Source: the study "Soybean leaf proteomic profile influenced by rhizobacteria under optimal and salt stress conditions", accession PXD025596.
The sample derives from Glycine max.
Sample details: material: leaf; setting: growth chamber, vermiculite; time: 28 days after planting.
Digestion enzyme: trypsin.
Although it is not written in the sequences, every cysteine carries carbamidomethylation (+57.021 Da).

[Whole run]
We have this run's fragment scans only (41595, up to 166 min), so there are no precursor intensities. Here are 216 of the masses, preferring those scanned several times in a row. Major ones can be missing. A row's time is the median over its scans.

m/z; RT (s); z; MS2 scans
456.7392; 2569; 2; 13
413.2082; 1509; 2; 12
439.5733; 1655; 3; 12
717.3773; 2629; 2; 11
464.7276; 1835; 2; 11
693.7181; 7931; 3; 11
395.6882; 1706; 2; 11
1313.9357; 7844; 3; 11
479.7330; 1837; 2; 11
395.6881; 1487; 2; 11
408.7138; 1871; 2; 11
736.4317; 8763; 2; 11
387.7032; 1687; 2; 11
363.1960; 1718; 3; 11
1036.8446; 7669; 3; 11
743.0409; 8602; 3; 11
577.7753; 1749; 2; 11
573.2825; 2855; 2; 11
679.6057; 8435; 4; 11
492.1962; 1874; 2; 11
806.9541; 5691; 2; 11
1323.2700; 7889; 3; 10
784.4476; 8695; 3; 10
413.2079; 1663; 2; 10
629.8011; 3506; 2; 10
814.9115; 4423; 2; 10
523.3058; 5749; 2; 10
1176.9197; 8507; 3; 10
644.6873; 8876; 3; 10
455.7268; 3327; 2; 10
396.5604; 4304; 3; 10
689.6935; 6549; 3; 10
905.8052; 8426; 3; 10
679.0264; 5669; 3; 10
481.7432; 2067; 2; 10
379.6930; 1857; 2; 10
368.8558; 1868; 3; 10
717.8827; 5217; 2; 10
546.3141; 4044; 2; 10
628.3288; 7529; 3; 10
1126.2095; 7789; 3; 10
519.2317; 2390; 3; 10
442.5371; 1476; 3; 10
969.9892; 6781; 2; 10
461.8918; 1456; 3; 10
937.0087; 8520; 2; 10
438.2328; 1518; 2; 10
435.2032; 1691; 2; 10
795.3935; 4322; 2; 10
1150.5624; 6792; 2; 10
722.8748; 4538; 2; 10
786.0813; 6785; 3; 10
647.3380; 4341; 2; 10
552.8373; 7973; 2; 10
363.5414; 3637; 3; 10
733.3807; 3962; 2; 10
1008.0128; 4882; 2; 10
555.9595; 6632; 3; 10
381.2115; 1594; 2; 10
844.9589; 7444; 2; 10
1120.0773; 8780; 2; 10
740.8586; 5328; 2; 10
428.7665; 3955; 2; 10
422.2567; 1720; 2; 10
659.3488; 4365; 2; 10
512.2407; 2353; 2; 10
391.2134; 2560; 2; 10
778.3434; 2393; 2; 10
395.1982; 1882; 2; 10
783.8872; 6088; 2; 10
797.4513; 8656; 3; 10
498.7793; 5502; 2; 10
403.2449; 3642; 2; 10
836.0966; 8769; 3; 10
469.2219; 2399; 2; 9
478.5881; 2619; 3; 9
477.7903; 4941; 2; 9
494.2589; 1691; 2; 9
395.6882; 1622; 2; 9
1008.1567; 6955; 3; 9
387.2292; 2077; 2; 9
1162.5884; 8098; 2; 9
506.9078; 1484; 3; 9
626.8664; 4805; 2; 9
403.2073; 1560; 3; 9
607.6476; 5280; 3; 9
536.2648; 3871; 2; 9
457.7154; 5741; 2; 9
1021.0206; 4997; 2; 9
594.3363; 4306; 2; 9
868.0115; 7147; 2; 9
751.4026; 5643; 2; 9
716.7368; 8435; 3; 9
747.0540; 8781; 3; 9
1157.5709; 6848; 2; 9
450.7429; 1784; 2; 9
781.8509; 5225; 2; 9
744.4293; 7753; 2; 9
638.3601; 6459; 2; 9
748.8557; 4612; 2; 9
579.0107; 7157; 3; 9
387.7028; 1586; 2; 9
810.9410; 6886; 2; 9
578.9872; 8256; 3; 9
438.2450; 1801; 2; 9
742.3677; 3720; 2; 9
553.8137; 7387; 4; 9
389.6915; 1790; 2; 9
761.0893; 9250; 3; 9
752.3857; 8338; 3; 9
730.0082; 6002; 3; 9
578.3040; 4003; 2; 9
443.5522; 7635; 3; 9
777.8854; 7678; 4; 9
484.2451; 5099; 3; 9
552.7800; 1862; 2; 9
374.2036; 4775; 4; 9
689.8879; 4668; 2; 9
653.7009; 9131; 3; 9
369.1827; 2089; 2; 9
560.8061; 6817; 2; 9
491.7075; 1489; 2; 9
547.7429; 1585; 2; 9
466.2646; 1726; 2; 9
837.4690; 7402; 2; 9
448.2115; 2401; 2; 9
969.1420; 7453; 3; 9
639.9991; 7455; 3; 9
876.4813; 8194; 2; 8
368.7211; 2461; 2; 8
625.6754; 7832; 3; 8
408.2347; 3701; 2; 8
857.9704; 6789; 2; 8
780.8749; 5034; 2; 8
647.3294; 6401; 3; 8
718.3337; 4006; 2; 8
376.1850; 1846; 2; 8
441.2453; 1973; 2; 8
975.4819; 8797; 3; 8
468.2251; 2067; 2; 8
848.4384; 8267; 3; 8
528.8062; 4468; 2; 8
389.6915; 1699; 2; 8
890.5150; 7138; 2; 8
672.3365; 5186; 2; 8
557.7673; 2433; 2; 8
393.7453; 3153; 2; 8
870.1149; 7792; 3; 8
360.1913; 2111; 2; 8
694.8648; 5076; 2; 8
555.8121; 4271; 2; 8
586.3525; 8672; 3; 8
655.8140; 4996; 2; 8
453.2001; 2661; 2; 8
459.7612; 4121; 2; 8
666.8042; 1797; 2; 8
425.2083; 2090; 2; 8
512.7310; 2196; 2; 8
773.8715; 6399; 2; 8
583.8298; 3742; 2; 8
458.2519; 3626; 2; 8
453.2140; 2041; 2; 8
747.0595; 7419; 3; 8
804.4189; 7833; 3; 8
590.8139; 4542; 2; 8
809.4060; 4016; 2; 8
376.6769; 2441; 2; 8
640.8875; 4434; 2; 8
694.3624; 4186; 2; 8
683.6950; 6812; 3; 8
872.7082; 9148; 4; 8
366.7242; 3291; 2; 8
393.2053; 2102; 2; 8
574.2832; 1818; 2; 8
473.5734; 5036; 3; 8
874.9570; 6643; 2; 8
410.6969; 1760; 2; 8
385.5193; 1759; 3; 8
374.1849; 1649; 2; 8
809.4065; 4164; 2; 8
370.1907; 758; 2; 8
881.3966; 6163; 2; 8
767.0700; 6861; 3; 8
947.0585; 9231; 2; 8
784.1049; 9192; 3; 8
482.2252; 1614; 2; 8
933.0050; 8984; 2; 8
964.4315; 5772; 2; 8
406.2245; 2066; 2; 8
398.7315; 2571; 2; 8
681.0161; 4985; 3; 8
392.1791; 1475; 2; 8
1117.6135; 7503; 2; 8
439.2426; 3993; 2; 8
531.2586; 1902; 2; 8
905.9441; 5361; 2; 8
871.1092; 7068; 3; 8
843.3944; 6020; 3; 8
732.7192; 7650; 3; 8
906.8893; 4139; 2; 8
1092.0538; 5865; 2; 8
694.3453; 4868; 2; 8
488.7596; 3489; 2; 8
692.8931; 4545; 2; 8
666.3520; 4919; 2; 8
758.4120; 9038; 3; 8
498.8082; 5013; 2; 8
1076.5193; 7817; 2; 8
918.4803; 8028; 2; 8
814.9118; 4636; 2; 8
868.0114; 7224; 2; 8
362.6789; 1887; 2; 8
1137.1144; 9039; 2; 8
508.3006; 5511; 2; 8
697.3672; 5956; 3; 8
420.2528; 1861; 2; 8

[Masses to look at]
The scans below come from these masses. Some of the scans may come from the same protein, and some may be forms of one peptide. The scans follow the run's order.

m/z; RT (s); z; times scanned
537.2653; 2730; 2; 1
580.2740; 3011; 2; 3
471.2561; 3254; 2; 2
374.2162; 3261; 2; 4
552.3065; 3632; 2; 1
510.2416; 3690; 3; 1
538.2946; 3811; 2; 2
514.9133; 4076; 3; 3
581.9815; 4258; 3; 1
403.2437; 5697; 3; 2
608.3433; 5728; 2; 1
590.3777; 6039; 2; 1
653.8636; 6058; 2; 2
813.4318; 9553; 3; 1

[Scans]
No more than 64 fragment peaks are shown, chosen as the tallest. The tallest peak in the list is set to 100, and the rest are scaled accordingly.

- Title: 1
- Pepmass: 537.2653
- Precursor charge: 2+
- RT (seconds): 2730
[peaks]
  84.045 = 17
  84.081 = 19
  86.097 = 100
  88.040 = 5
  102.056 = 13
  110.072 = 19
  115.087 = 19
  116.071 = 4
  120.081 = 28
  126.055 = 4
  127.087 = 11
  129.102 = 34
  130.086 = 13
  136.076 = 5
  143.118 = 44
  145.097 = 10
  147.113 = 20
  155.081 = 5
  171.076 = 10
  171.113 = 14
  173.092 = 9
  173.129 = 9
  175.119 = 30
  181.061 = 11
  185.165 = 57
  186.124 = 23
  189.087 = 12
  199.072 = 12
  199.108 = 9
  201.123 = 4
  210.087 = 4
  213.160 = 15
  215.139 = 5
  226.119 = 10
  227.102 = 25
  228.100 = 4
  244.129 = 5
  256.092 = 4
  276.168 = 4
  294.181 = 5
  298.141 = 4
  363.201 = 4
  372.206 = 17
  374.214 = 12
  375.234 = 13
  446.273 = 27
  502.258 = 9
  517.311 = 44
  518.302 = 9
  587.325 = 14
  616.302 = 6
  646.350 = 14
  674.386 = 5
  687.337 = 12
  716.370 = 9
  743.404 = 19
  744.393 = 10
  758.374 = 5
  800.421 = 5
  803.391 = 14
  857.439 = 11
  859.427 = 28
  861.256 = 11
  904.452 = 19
Best hit: ESGGPEAASLR
Probability correct: 99%
Protein: Band 7 domain-containing protein (LOC100809006, C6TMQ6)
Fragment annotation: {"imm(E-H2O)": 84.05, "imm(L/I)": 86.10, "a1": 102.06, "y1": 175.12, "a2": 189.09, "b2-H2O": 199.07, "b3-H2O": 256.09, "int(PEA)": 298.14, "y7-H2O²⁺": 363.20, "y7²⁺": 372.21, "y3": 375.23, "y4": 446.27, "y5": 517.31, "y6": 646.35, "y7": 743.40, "y8": 800.42, "y9": 857.44}
Likely also present: LVTAANPETR [z=2] - b2 213.16, y2 276.17, y4 502.26, y5 616.30, y6 687.34, y7 758.37, y8 859.43

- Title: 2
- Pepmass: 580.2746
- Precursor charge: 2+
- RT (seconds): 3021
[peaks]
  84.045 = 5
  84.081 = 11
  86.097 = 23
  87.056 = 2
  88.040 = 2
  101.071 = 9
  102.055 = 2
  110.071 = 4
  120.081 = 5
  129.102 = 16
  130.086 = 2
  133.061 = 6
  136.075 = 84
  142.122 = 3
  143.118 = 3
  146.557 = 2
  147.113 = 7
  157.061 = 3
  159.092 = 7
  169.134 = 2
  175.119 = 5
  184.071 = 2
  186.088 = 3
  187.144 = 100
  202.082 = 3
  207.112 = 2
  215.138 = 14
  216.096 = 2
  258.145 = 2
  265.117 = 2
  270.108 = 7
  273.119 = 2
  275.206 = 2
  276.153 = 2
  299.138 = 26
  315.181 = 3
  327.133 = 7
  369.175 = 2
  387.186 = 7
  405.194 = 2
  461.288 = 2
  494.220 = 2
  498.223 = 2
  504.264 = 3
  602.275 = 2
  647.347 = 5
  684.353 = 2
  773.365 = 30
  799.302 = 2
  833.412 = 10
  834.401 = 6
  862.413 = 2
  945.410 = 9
Best hit: TIGDPGDVEEK
Probability correct: 90%
Protein: Translation initiation factor IF-2, chloroplastic (LOC100778924, K7MDV8)
Fragment annotation: {"imm(E-H2O)": 84.05, "imm(K-NH3)": 84.08, "imm(L/I)": 86.10, "imm(D)": 88.04, "imm(E)": 102.06, "y1-H2O": 129.10, "y1-NH3": 130.09, "y1": 147.11, "a2": 187.14, "b2": 215.14, "y2-H2O": 258.15, "int(GDP)": 270.11, "y2": 276.15, "b4-H2O": 369.18, "b4": 387.19, "y3": 405.19, "y4": 504.26, "y7": 773.37, "y9": 945.41}

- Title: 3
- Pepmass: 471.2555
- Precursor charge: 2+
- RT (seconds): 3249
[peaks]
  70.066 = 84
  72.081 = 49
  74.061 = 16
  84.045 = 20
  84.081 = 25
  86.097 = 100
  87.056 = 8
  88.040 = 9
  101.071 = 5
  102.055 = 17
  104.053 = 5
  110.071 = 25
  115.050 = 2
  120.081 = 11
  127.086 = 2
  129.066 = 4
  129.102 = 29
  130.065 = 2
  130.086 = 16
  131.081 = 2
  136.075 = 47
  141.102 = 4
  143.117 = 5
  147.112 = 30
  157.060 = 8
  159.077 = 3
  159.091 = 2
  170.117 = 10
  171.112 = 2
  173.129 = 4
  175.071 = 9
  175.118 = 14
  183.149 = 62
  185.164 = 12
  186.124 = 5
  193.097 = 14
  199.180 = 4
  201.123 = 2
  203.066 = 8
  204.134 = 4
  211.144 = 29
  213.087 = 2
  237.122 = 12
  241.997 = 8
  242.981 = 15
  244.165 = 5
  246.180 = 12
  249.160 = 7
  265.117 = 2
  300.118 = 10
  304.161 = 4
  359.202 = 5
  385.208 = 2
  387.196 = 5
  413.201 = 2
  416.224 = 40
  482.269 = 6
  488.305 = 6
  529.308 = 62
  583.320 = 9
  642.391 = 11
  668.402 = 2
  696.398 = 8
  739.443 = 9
Best hit: SDPILGPSR
Probability correct: 99%
Protein: Translation initiation factor IF-2, chloroplastic (LOC100778924, K7MDV8)
Fragment annotation: {"imm(P)": 70.07, "imm(L/I)": 86.10, "imm(D)": 88.04, "a2": 175.07, "y1": 175.12, "b2": 203.07, "b3": 300.12, "y3": 359.20, "a4": 385.21, "b4": 413.20, "y4": 416.22, "y5": 529.31, "y6": 642.39, "y7": 739.44}

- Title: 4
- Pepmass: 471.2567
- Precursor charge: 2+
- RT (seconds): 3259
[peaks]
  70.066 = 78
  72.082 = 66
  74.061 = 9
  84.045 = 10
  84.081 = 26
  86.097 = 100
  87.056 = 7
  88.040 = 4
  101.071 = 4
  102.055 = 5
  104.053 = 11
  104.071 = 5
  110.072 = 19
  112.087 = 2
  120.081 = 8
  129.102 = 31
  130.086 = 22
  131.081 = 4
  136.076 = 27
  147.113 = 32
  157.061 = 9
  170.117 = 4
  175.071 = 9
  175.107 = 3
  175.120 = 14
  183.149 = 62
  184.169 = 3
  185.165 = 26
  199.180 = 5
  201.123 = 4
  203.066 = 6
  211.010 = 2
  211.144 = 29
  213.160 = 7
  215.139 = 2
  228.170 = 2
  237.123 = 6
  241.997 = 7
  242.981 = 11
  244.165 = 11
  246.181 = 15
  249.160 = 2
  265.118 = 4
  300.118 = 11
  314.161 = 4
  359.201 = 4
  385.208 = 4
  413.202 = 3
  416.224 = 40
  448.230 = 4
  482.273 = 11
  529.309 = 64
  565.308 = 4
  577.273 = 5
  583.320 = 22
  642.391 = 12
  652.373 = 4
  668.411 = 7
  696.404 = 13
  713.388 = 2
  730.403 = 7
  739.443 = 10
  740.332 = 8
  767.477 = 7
The same precursor as scan 3 and at about the same time. Shared peaks include that scan's b3, b4, y1, y3, y4, y5, y6 and y7.
Best hit: SDPILGPSR
Probability correct: 99%
Protein: Translation initiation factor IF-2, chloroplastic (LOC100778924, K7MDV8)
Fragment annotation: {"imm(P)": 70.07, "imm(L/I)": 86.10, "imm(D)": 88.04, "imm(R-NH3)": 112.09, "a2": 175.07, "y1": 175.12, "b2": 203.07, "b3": 300.12, "y3": 359.20, "a4": 385.21, "b4": 413.20, "y4": 416.22, "y5": 529.31, "y6": 642.39, "y7": 739.44}

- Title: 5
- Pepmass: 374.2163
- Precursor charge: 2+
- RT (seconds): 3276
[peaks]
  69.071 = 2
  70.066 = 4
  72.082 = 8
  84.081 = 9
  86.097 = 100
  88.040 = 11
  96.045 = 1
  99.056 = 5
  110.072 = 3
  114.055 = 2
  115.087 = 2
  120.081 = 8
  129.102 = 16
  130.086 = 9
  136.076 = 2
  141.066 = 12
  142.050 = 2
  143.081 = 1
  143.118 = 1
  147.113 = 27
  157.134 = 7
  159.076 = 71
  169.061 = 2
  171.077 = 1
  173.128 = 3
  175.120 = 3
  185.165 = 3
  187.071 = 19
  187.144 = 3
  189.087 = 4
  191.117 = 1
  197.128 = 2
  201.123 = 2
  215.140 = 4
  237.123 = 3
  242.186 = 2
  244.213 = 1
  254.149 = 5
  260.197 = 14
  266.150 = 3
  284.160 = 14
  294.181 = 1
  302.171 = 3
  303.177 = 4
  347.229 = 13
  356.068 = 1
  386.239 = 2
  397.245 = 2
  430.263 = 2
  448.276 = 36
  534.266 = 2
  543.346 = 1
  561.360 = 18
Best hit: DAITSLK
Probability correct: 99%
Protein: H15 domain-containing protein (LOC100795994, I1L8A9)
Fragment annotation: {"imm(K-NH3)": 84.08, "imm(L/I)": 86.10, "a1": 88.04, "y1-H2O": 129.10, "y1-NH3": 130.09, "y1": 147.11, "a2": 159.08, "b2-H2O": 169.06, "int(TS-H2O)": 171.08, "int(SL-CO)": 173.13, "b2": 187.07, "int(IT-CO)": 187.14, "int(TS)": 189.09, "int(IT-H2O)": 197.13, "int(SL)": 201.12, "int(IT)": 215.14, "y2-H2O": 242.19, "y2": 260.20, "int(ITS-H2O)": 284.16, "int(ITS)": 302.17, "y3": 347.23, "y4-H2O": 430.26, "y4": 448.28, "y5-H2O": 543.35, "y5": 561.36}

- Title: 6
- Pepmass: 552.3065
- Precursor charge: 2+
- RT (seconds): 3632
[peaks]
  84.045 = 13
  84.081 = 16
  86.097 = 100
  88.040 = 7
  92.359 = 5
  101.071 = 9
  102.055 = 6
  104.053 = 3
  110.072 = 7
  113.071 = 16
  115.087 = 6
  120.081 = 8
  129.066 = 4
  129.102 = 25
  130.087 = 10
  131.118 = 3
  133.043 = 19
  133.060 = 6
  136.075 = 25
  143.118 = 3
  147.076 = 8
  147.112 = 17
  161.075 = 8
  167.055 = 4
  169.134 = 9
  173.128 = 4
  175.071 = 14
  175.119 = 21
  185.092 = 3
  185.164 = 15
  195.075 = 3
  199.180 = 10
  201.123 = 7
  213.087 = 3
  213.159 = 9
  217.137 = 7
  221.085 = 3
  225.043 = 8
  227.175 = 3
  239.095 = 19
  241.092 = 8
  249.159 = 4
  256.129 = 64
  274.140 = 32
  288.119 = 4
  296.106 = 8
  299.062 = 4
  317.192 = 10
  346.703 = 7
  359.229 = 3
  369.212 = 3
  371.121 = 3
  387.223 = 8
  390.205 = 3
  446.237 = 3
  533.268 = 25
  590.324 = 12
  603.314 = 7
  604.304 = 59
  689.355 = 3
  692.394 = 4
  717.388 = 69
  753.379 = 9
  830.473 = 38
Best hit: SSVILASEAAR
Probability correct: 99%
Protein: Band 7 domain-containing protein (LOC100809006, C6TMQ6)
Fragment annotation: {"imm(E-H2O)": 84.05, "imm(L/I)": 86.10, "imm(E)": 102.06, "a2": 147.08, "b2": 175.07, "y1": 175.12, "int(VI-CO)": 185.16, "int(IL-CO)": 199.18, "int(VI)": 213.16, "int(IL)": 227.18, "b3-H2O": 256.13, "b3": 274.14, "int(ASE)": 288.12, "y3": 317.19, "a4": 359.23, "b4-H2O": 369.21, "b4": 387.22, "y4": 446.24, "y5": 533.27, "y6": 604.30, "y7": 717.39, "y8": 830.47}

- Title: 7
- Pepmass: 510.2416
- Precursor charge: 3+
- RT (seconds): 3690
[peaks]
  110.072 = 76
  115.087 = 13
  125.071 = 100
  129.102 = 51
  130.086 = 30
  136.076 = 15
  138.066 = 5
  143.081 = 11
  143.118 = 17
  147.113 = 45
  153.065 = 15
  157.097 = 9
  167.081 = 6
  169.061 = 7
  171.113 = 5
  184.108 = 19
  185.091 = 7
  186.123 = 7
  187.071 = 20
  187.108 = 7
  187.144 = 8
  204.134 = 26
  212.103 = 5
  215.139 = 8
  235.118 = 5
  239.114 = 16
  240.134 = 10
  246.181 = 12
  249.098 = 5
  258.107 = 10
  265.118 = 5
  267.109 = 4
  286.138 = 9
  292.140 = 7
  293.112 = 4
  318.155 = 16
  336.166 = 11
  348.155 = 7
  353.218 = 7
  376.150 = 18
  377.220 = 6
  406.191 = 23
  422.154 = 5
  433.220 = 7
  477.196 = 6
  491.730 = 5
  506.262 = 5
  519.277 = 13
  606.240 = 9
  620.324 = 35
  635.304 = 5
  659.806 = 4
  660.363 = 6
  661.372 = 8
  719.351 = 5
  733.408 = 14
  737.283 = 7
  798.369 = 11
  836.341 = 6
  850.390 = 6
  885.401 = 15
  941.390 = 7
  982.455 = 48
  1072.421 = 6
Best hit: NPPTHPSYEEMVK
Probability correct: 99%
Protein: H15 domain-containing protein (LOC100795994, I1L8A9)
Fragment annotation: {"imm(H)": 110.07, "y1-H2O": 129.10, "y1-NH3": 130.09, "imm(Y)": 136.08, "y1": 147.11, "a2": 184.11, "b2": 212.10, "y2": 246.18, "y5²⁺": 318.16, "int(PTH)": 336.17, "int(PSY)": 348.16, "y3": 377.22, "int(YEE)": 422.15, "int(PPTH)": 433.22, "int(PSYE)": 477.20, "y8²⁺": 491.73, "y4": 506.26, "int(PSYEE)": 606.24, "y5": 635.30, "int(PSYEEM)": 737.28, "y6": 798.37, "y7": 885.40, "y8": 982.46}

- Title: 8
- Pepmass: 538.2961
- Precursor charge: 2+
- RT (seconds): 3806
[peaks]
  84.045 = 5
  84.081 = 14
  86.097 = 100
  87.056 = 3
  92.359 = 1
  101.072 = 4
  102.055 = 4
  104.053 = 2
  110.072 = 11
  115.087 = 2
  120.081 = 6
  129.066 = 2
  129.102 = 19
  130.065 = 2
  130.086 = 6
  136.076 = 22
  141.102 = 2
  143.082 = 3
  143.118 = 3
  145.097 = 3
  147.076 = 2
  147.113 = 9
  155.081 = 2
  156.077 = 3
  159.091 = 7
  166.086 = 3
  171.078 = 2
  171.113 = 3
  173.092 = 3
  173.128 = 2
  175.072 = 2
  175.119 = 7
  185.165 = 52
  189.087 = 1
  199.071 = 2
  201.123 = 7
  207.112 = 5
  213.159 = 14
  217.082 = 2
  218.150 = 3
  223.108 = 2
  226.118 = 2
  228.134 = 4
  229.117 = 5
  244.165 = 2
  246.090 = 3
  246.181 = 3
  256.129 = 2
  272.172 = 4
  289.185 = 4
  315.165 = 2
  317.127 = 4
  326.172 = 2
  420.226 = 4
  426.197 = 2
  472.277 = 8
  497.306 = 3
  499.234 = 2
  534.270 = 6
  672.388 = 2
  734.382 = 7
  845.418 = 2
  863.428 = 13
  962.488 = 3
Best hit: IVESINMAAK
Probability correct: 99%
Protein: Band 7 domain-containing protein (LOC100809006, C6TMQ6)
Fragment annotation: {"imm(E-H2O)": 84.05, "imm(K-NH3)": 84.08, "imm(L/I)": 86.10, "imm(N)": 87.06, "imm(E)": 102.06, "imm(M)": 104.05, "int(AA-CO)": 115.09, "y1-H2O": 129.10, "y1-NH3": 130.09, "int(AA)": 143.08, "y1": 147.11, "a2": 185.17, "int(ES-CO)": 189.09, "int(ES-H2O)": 199.07, "y2-NH3": 201.12, "b2": 213.16, "int(ES)": 217.08, "y2": 218.15, "int(IN)": 228.13, "int(VE)": 229.12, "int(NM)": 246.09, "y3": 289.19, "int(SIN)": 315.17, "int(NMA)": 317.13, "y4": 420.23, "y5": 534.27, "y7": 734.38, "y8-H2O": 845.42, "y8": 863.43, "y9": 962.49}

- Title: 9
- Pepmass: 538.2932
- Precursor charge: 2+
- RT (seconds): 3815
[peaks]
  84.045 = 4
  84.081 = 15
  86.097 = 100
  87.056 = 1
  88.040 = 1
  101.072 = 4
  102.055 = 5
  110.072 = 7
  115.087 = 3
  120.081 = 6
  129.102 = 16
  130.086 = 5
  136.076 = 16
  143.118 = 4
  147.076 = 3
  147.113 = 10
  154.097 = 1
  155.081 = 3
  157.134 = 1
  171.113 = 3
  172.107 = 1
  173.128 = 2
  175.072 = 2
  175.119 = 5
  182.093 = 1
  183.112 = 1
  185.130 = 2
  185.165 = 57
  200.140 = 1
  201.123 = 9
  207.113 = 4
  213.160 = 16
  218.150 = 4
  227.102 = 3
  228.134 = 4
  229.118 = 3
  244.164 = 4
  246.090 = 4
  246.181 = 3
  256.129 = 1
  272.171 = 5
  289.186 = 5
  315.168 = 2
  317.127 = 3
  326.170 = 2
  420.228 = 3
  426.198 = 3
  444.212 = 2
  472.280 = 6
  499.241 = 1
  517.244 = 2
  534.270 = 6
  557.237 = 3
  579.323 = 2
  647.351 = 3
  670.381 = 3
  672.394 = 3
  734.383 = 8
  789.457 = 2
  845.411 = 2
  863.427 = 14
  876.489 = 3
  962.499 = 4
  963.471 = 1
The same precursor as scan 8 and at about the same time. Shared peaks include scan 8's y1, y2, y3, y4, y5, y7, y8 and y9.
Best hit: IVESINMAAK
Probability correct: 99%
Protein: Band 7 domain-containing protein (LOC100809006, C6TMQ6)
Fragment annotation: {"imm(E-H2O)": 84.05, "imm(K-NH3)": 84.08, "imm(L/I)": 86.10, "imm(N)": 87.06, "imm(E)": 102.06, "y1-H2O": 129.10, "y1-NH3": 130.09, "y1": 147.11, "a2": 185.17, "y2-H2O": 200.14, "y2-NH3": 201.12, "b2": 213.16, "y2": 218.15, "int(IN)": 228.13, "int(VE)": 229.12, "int(NM)": 246.09, "y3": 289.19, "int(SIN)": 315.17, "int(NMA)": 317.13, "y4": 420.23, "y5-NH3": 517.24, "y5": 534.27, "y6": 647.35, "y7": 734.38, "y8-H2O": 845.41, "y8": 863.43, "y9": 962.50}

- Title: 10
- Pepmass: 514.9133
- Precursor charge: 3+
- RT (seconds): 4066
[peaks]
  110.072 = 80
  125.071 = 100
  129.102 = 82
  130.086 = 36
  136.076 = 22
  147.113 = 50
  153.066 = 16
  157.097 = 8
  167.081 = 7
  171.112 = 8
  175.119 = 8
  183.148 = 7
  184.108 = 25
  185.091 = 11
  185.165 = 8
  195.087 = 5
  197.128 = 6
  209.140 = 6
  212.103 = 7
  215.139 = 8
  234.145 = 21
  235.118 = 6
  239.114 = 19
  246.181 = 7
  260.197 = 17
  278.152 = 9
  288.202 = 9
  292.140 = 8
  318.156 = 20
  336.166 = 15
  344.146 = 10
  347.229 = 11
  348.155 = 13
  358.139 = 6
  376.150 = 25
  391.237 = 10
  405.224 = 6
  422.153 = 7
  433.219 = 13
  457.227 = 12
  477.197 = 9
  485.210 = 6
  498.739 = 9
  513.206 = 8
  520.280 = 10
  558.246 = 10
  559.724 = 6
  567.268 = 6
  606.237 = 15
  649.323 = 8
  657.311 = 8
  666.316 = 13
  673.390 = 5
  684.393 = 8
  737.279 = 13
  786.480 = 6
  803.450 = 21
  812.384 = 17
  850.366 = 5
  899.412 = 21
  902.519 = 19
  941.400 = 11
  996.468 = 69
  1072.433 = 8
Best hit: NPPTHPSYEEMIK
Probability correct: 99%
Protein: a variant or close relative of H15 domain-containing protein (LOC100795994, I1L8A9)
Fragment annotation: {"imm(H)": 110.07, "y1-H2O": 129.10, "y1-NH3": 130.09, "imm(Y)": 136.08, "y1": 147.11, "a2": 184.11, "b2": 212.10, "y2": 260.20, "int(PTH-H2O)": 318.16, "int(PTH)": 336.17, "int(PSY)": 348.16, "y3": 391.24, "int(YEE)": 422.15, "int(PPTH)": 433.22, "int(PSYE)": 477.20, "y8²⁺": 498.74, "y4": 520.28, "y9²⁺": 567.27, "int(PSYEE)": 606.24, "y5": 649.32, "y11-H2O²⁺": 657.31, "y11²⁺": 666.32, "int(PSYEEM)": 737.28, "y6": 812.38, "y7": 899.41, "y8": 996.47}

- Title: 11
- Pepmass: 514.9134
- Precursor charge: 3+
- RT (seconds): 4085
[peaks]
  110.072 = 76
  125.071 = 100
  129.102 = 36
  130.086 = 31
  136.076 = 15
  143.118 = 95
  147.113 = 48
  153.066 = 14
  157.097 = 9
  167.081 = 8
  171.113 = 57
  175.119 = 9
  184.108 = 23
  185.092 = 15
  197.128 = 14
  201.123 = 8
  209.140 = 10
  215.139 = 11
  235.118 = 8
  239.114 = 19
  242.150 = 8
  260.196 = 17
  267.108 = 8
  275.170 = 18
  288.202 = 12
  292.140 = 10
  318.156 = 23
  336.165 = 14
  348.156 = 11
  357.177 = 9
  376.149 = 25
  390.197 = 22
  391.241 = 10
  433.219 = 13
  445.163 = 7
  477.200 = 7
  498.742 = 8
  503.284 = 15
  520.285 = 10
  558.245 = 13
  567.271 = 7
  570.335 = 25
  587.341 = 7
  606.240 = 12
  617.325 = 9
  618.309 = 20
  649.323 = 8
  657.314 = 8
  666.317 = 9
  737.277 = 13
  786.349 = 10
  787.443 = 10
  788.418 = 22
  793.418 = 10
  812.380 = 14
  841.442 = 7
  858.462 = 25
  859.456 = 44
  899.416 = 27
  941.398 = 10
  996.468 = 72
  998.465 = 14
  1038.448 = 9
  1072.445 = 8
Same precursor as scan 10 and at about the same time. Shared peaks include scan 10's y4, y5, y6, y7, y8, y8²⁺, y9²⁺ and y11²⁺.
Best hit: NPPTHPSYEEMIK
Probability correct: 99%
Protein: a variant or close relative of H15 domain-containing protein (LOC100795994, I1L8A9)
Fragment annotation: {"imm(H)": 110.07, "y1-H2O": 129.10, "y1-NH3": 130.09, "imm(Y)": 136.08, "y1": 147.11, "a2": 184.11, "y2": 260.20, "int(PTH-H2O)": 318.16, "int(PTH)": 336.17, "int(PSY)": 348.16, "b7-H2O²⁺": 357.18, "y3": 391.24, "int(PPTH)": 433.22, "int(PSYE)": 477.20, "y8²⁺": 498.74, "y4": 520.29, "y9²⁺": 567.27, "int(PSYEE)": 606.24, "y5": 649.32, "y11-H2O²⁺": 657.31, "y11²⁺": 666.32, "int(PSYEEM)": 737.28, "y6": 812.38, "y7": 899.42, "y8": 996.47}

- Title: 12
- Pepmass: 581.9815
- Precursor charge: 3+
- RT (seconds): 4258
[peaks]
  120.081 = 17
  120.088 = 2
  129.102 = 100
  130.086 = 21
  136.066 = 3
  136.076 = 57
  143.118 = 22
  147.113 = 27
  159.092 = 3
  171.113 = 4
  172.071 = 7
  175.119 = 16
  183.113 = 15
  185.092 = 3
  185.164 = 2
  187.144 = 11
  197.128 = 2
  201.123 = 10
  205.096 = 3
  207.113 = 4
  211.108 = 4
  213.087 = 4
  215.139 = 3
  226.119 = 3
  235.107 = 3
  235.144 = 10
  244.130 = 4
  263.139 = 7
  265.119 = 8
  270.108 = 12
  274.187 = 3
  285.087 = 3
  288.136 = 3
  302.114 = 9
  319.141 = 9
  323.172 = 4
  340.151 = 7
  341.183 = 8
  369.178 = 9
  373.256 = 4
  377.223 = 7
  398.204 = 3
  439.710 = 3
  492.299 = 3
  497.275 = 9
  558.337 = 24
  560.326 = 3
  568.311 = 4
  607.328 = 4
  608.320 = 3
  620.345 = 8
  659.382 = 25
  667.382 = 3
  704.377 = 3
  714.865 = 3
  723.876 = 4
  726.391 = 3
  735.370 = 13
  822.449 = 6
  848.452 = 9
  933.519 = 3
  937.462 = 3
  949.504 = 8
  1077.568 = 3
Best hit: GIKPDGVQTIDKDMVK
Probability correct: 99%
Protein: Translation initiation factor IF-2, chloroplastic (LOC100778924, K7MDV8)
Fragment annotation: {"y1-H2O": 129.10, "y1-NH3": 130.09, "a2": 143.12, "y1": 147.11, "b2": 171.11, "int(PDG)": 270.11, "int(KPD)": 341.18, "int(PDGV)": 369.18, "y3": 377.22, "int(KPDG)": 398.20, "b6": 568.31, "y11-H2O²⁺": 608.32, "y5": 620.35, "b7": 667.38, "y13-NH3²⁺": 714.87, "y6": 735.37, "y7": 848.45, "y8": 949.50, "y9": 1077.57}

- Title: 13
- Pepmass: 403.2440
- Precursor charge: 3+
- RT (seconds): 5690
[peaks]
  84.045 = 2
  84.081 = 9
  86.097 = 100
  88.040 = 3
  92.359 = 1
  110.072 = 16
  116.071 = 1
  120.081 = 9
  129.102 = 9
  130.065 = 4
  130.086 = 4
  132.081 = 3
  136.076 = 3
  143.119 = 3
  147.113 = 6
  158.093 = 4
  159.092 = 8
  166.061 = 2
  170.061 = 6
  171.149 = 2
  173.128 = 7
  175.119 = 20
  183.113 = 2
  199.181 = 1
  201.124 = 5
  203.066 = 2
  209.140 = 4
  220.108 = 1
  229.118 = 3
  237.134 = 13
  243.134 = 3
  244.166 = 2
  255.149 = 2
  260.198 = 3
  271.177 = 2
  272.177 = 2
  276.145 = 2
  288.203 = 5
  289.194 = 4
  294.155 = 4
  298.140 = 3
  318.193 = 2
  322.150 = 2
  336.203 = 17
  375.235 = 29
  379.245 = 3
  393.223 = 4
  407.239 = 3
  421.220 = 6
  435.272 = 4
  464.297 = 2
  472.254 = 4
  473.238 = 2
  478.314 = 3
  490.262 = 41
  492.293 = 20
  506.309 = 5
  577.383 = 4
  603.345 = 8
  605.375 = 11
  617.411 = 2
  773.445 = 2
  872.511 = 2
Best hit: VVHVGILDSLR
Probability correct: 90%
Other contenders: VHVVGILDSLR [5%]
Protein: Translation initiation factor IF-2, chloroplastic (LOC100778924, K7MDV8)
Fragment annotation for the leading candidate: {"imm(L/I)": 86.10, "imm(D)": 88.04, "imm(H)": 110.07, "y1-NH3": 158.09, "a2": 171.15, "int(SL-CO)": 173.13, "y1": 175.12, "int(SL-H2O)": 183.11, "int(SL)": 201.12, "int(DS)": 203.07, "int(VH-CO)": 209.14, "int(LD)": 229.12, "int(VH)": 237.13, "y2-NH3": 271.18, "y2": 288.20, "int(HVG)": 294.16, "b3-H2O": 318.19, "b3": 336.20, "y3": 375.24, "int(VHVG)": 393.22, "int(HVGI)": 407.24, "b4": 435.27, "a5": 464.30, "y4-H2O": 472.25, "y4-NH3": 473.24, "y4": 490.26, "b5": 492.29, "a6": 577.38, "y5": 603.35, "b6": 605.38, "y7": 773.45}

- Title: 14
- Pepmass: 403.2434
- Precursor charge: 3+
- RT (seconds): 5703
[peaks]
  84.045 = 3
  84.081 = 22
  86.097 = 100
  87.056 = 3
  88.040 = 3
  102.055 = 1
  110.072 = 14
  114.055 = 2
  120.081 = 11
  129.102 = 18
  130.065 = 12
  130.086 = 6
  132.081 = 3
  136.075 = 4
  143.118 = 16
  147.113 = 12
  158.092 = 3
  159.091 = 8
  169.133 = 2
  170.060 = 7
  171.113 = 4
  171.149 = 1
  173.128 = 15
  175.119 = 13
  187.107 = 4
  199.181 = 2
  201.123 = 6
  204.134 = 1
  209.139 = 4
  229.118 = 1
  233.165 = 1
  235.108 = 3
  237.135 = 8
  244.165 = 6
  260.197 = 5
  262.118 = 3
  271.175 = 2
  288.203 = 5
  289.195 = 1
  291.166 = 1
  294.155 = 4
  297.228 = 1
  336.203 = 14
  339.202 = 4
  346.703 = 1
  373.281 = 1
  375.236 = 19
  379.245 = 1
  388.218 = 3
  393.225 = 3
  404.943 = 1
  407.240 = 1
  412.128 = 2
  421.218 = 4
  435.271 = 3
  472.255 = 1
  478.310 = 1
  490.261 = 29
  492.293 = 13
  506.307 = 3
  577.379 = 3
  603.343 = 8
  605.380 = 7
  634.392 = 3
Same precursor as scan 13 and at about the same time. Shared peaks include scan 13's b4, b5, b6, y1, y2, y3, y4 and y5.
Best hit: VVHVGILDSLR
Probability correct: 99%
Protein: Translation initiation factor IF-2, chloroplastic (LOC100778924, K7MDV8)
Fragment annotation: {"imm(L/I)": 86.10, "imm(D)": 88.04, "imm(H)": 110.07, "int(GI-CO)": 143.12, "y1-NH3": 158.09, "int(GI)": 171.11, "a2": 171.15, "int(SL-CO)": 173.13, "y1": 175.12, "int(SL)": 201.12, "int(VH-CO)": 209.14, "int(LD)": 229.12, "int(VH)": 237.14, "y2-NH3": 271.18, "y2": 288.20, "int(HVG)": 294.16, "b3": 336.20, "y3": 375.24, "int(VHVG)": 393.23, "int(HVGI)": 407.24, "b4": 435.27, "y4-H2O": 472.26, "y4": 490.26, "b5": 492.29, "a6": 577.38, "y5": 603.34, "b6": 605.38}

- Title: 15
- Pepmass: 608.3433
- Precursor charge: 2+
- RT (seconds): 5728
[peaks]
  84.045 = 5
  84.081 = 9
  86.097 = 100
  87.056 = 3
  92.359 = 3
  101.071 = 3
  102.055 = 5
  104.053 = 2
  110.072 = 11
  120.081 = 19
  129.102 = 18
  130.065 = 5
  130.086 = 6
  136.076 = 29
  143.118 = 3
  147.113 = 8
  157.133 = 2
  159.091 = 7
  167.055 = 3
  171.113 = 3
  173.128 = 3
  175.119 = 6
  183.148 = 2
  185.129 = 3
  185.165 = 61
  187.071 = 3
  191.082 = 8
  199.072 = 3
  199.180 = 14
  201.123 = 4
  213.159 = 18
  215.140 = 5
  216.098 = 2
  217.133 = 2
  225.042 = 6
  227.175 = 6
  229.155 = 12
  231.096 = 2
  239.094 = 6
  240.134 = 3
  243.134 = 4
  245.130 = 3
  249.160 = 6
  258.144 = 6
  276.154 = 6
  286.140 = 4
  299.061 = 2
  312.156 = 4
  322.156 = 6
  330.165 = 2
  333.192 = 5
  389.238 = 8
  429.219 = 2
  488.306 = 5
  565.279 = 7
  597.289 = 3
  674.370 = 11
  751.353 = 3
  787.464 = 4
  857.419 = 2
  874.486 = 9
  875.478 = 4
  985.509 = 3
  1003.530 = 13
Best hit: VIESLGEVLEK
Probability correct: 99%
Protein: Translation initiation factor IF-2, chloroplastic (LOC100778924, K7MDV8)
Fragment annotation: {"imm(E-H2O)": 84.05, "imm(K-NH3)": 84.08, "imm(L/I)": 86.10, "imm(E)": 102.06, "y1-H2O": 129.10, "y1-NH3": 130.09, "int(LG-CO)": 143.12, "y1": 147.11, "int(LG)": 171.11, "int(SL-CO)": 173.13, "a2": 185.17, "int(GE)": 187.07, "int(SL)": 201.12, "b2": 213.16, "int(IE-CO)": 215.14, "int(IE)": 243.13, "y2-H2O": 258.14, "y2": 276.15, "int(GEV)": 286.14, "int(IES-H2O)": 312.16, "int(IES)": 330.17, "y3": 389.24, "y4": 488.31, "y6": 674.37, "y8": 874.49, "y9-H2O": 985.51, "y9": 1003.53}

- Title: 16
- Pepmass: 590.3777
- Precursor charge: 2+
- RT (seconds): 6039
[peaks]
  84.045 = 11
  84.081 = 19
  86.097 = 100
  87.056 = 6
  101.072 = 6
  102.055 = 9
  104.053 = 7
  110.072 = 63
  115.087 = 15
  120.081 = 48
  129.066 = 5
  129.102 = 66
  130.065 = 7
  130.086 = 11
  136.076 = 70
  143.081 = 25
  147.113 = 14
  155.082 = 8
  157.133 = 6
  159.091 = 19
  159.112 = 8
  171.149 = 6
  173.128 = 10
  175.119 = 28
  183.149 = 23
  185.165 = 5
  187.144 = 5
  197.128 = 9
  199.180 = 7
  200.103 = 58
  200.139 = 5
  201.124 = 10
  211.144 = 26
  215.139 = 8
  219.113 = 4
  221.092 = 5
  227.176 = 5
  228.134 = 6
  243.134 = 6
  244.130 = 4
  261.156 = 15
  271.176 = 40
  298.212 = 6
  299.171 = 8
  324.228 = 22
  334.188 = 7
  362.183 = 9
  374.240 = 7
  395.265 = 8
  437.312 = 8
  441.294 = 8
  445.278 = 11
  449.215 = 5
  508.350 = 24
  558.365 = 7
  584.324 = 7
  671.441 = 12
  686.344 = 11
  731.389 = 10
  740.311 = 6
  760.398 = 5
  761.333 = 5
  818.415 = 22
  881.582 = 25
Best hit: AAGVPIIIAINK
Probability correct: 99%
Protein: Translation initiation factor IF-2, chloroplastic (LOC100778924, K7MDV8)
Fragment annotation: {"imm(K-NH3)": 84.08, "imm(L/I)": 86.10, "imm(N)": 87.06, "a2": 115.09, "y1-H2O": 129.10, "y1-NH3": 130.09, "b2": 143.08, "y1": 147.11, "b3": 200.10, "int(AGV)": 228.13, "y2-NH3": 244.13, "y2": 261.16, "a4": 271.18, "int(IIA)": 298.21, "b4": 299.17, "int(PII)": 324.23, "y3": 374.24, "int(PIII)": 437.31, "y8²⁺": 441.29, "y4": 445.28, "int(PIIIA)": 508.35, "y5": 558.37, "y6": 671.44, "y8": 881.58}

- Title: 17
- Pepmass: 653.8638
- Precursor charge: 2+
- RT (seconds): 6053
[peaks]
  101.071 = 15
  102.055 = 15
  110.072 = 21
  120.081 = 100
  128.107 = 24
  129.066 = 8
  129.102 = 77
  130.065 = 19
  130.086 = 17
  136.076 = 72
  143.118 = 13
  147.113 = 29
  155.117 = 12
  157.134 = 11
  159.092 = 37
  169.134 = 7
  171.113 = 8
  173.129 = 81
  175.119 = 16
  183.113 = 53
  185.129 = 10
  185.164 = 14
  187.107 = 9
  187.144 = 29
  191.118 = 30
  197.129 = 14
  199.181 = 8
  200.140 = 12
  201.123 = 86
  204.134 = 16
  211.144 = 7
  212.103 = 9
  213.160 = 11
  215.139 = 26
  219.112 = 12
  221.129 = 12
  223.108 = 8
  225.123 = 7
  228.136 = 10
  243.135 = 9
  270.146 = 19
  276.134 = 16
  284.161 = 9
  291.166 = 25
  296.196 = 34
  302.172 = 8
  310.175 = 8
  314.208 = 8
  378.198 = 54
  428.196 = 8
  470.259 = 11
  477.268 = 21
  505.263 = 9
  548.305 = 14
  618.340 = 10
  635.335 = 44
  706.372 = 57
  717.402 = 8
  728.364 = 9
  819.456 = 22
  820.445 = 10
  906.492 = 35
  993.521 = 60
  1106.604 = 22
Best hit: VTLSSLASAVSSGK
Probability correct: 99%
Protein: Translation initiation factor IF-2, chloroplastic (LOC100778924, K7MDV8)
Fragment annotation: {"y1-H2O": 129.10, "y1-NH3": 130.09, "int(AV-CO)": 143.12, "y1": 147.11, "int(LA-CO)": 157.13, "int(AV)": 171.11, "a2": 173.13, "b2-H2O": 183.11, "int(LA)": 185.13, "y2-NH3": 187.11, "int(TL-CO)": 187.14, "int(TL-H2O)": 197.13, "b2": 201.12, "y2": 204.13, "int(TL)": 215.14, "int(TLS-H2O)": 284.16, "y3": 291.17, "b3-H2O": 296.20, "int(TLS)": 302.17, "b3": 314.21, "y4": 378.20, "b5-H2O": 470.26, "y5": 477.27, "y6": 548.31, "y7": 635.34, "y8": 706.37, "y9": 819.46, "y10": 906.49, "y11": 993.52, "y12": 1106.60}

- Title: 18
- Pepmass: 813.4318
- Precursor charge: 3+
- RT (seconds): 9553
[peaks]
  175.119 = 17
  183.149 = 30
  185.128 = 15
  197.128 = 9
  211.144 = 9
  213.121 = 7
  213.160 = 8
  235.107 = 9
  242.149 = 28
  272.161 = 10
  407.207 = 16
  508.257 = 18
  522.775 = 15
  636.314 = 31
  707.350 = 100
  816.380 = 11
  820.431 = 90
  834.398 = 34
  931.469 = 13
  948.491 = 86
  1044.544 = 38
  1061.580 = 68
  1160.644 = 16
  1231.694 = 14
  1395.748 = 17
Best hit: LASYGVENPIYAVIQLAQTTMR
Probability correct: 99%
Protein: Band 7 domain-containing protein (LOC100809006, C6TMQ6)
Fragment annotation: {"y1": 175.12, "int(PI-CO)": 183.15, "b2": 185.13, "int(PI)": 211.14, "int(VI)": 213.16, "int(YA)": 235.11, "int(IQ)": 242.15, "b3": 272.16, "y3": 407.21, "y4": 508.26, "y9-NH3²⁺": 522.78, "y5": 636.31, "y6": 707.35, "b8-H2O": 816.38, "y7": 820.43, "b8": 834.40, "b9": 931.47, "y8": 948.49, "b10": 1044.54, "y9": 1061.58, "y10": 1160.64, "y11": 1231.69}

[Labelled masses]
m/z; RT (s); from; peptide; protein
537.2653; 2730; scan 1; ESGGPEAASLR; Band 7 domain-containing protein (C6TMQ6)
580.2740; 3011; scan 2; TIGDPGDVEEK; Translation initiation factor IF-2, chloroplastic (K7MDV8)
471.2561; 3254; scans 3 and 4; SDPILGPSR; Translation initiation factor IF-2, chloroplastic (K7MDV8)
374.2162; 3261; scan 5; DAITSLK; H15 domain-containing protein (I1L8A9)
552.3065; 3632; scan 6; SSVILASEAAR; Band 7 domain-containing protein (C6TMQ6)
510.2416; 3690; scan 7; NPPTHPSYEEMVK; H15 domain-containing protein (I1L8A9)
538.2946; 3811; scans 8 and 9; IVESINMAAK; Band 7 domain-containing protein (C6TMQ6)
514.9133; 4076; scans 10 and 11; NPPTHPSYEEMIK; a variant or close relative of H15 domain-containing protein (I1L8A9)
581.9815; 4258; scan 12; GIKPDGVQTIDKDMVK; Translation initiation factor IF-2, chloroplastic (K7MDV8)
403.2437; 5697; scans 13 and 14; VVHVGILDSLR; Translation initiation factor IF-2, chloroplastic (K7MDV8)
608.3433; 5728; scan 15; VIESLGEVLEK; Translation initiation factor IF-2, chloroplastic (K7MDV8)
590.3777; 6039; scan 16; AAGVPIIIAINK; Translation initiation factor IF-2, chloroplastic (K7MDV8)
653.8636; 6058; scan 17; VTLSSLASAVSSGK; Translation initiation factor IF-2, chloroplastic (K7MDV8)
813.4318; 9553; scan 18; LASYGVENPIYAVIQLAQTTMR; Band 7 domain-containing protein (C6TMQ6)

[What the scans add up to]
- Scans 1, 6, 8, 9 and 18: 4 peptides of Band 7 domain-containing protein (LOC100809006, C6TMQ6). These scans cover residues 137-158, 180-189, 246-256 and 290-300 of its 404 residues.
- Scans 2, 3, 4, 12, 13, 14, 15, 16 and 17: 7 peptides of Translation initiation factor IF-2, chloroplastic (LOC100778924, K7MDV8). These scans cover residues 115-134, 137-147, 433-448, 589-600, 776-789 and 944-954 of its 1015 residues.
- Scans 5, 7, 10 and 11: 3 peptides of H15 domain-containing protein (LOC100795994, I1L8A9) or of its close relatives.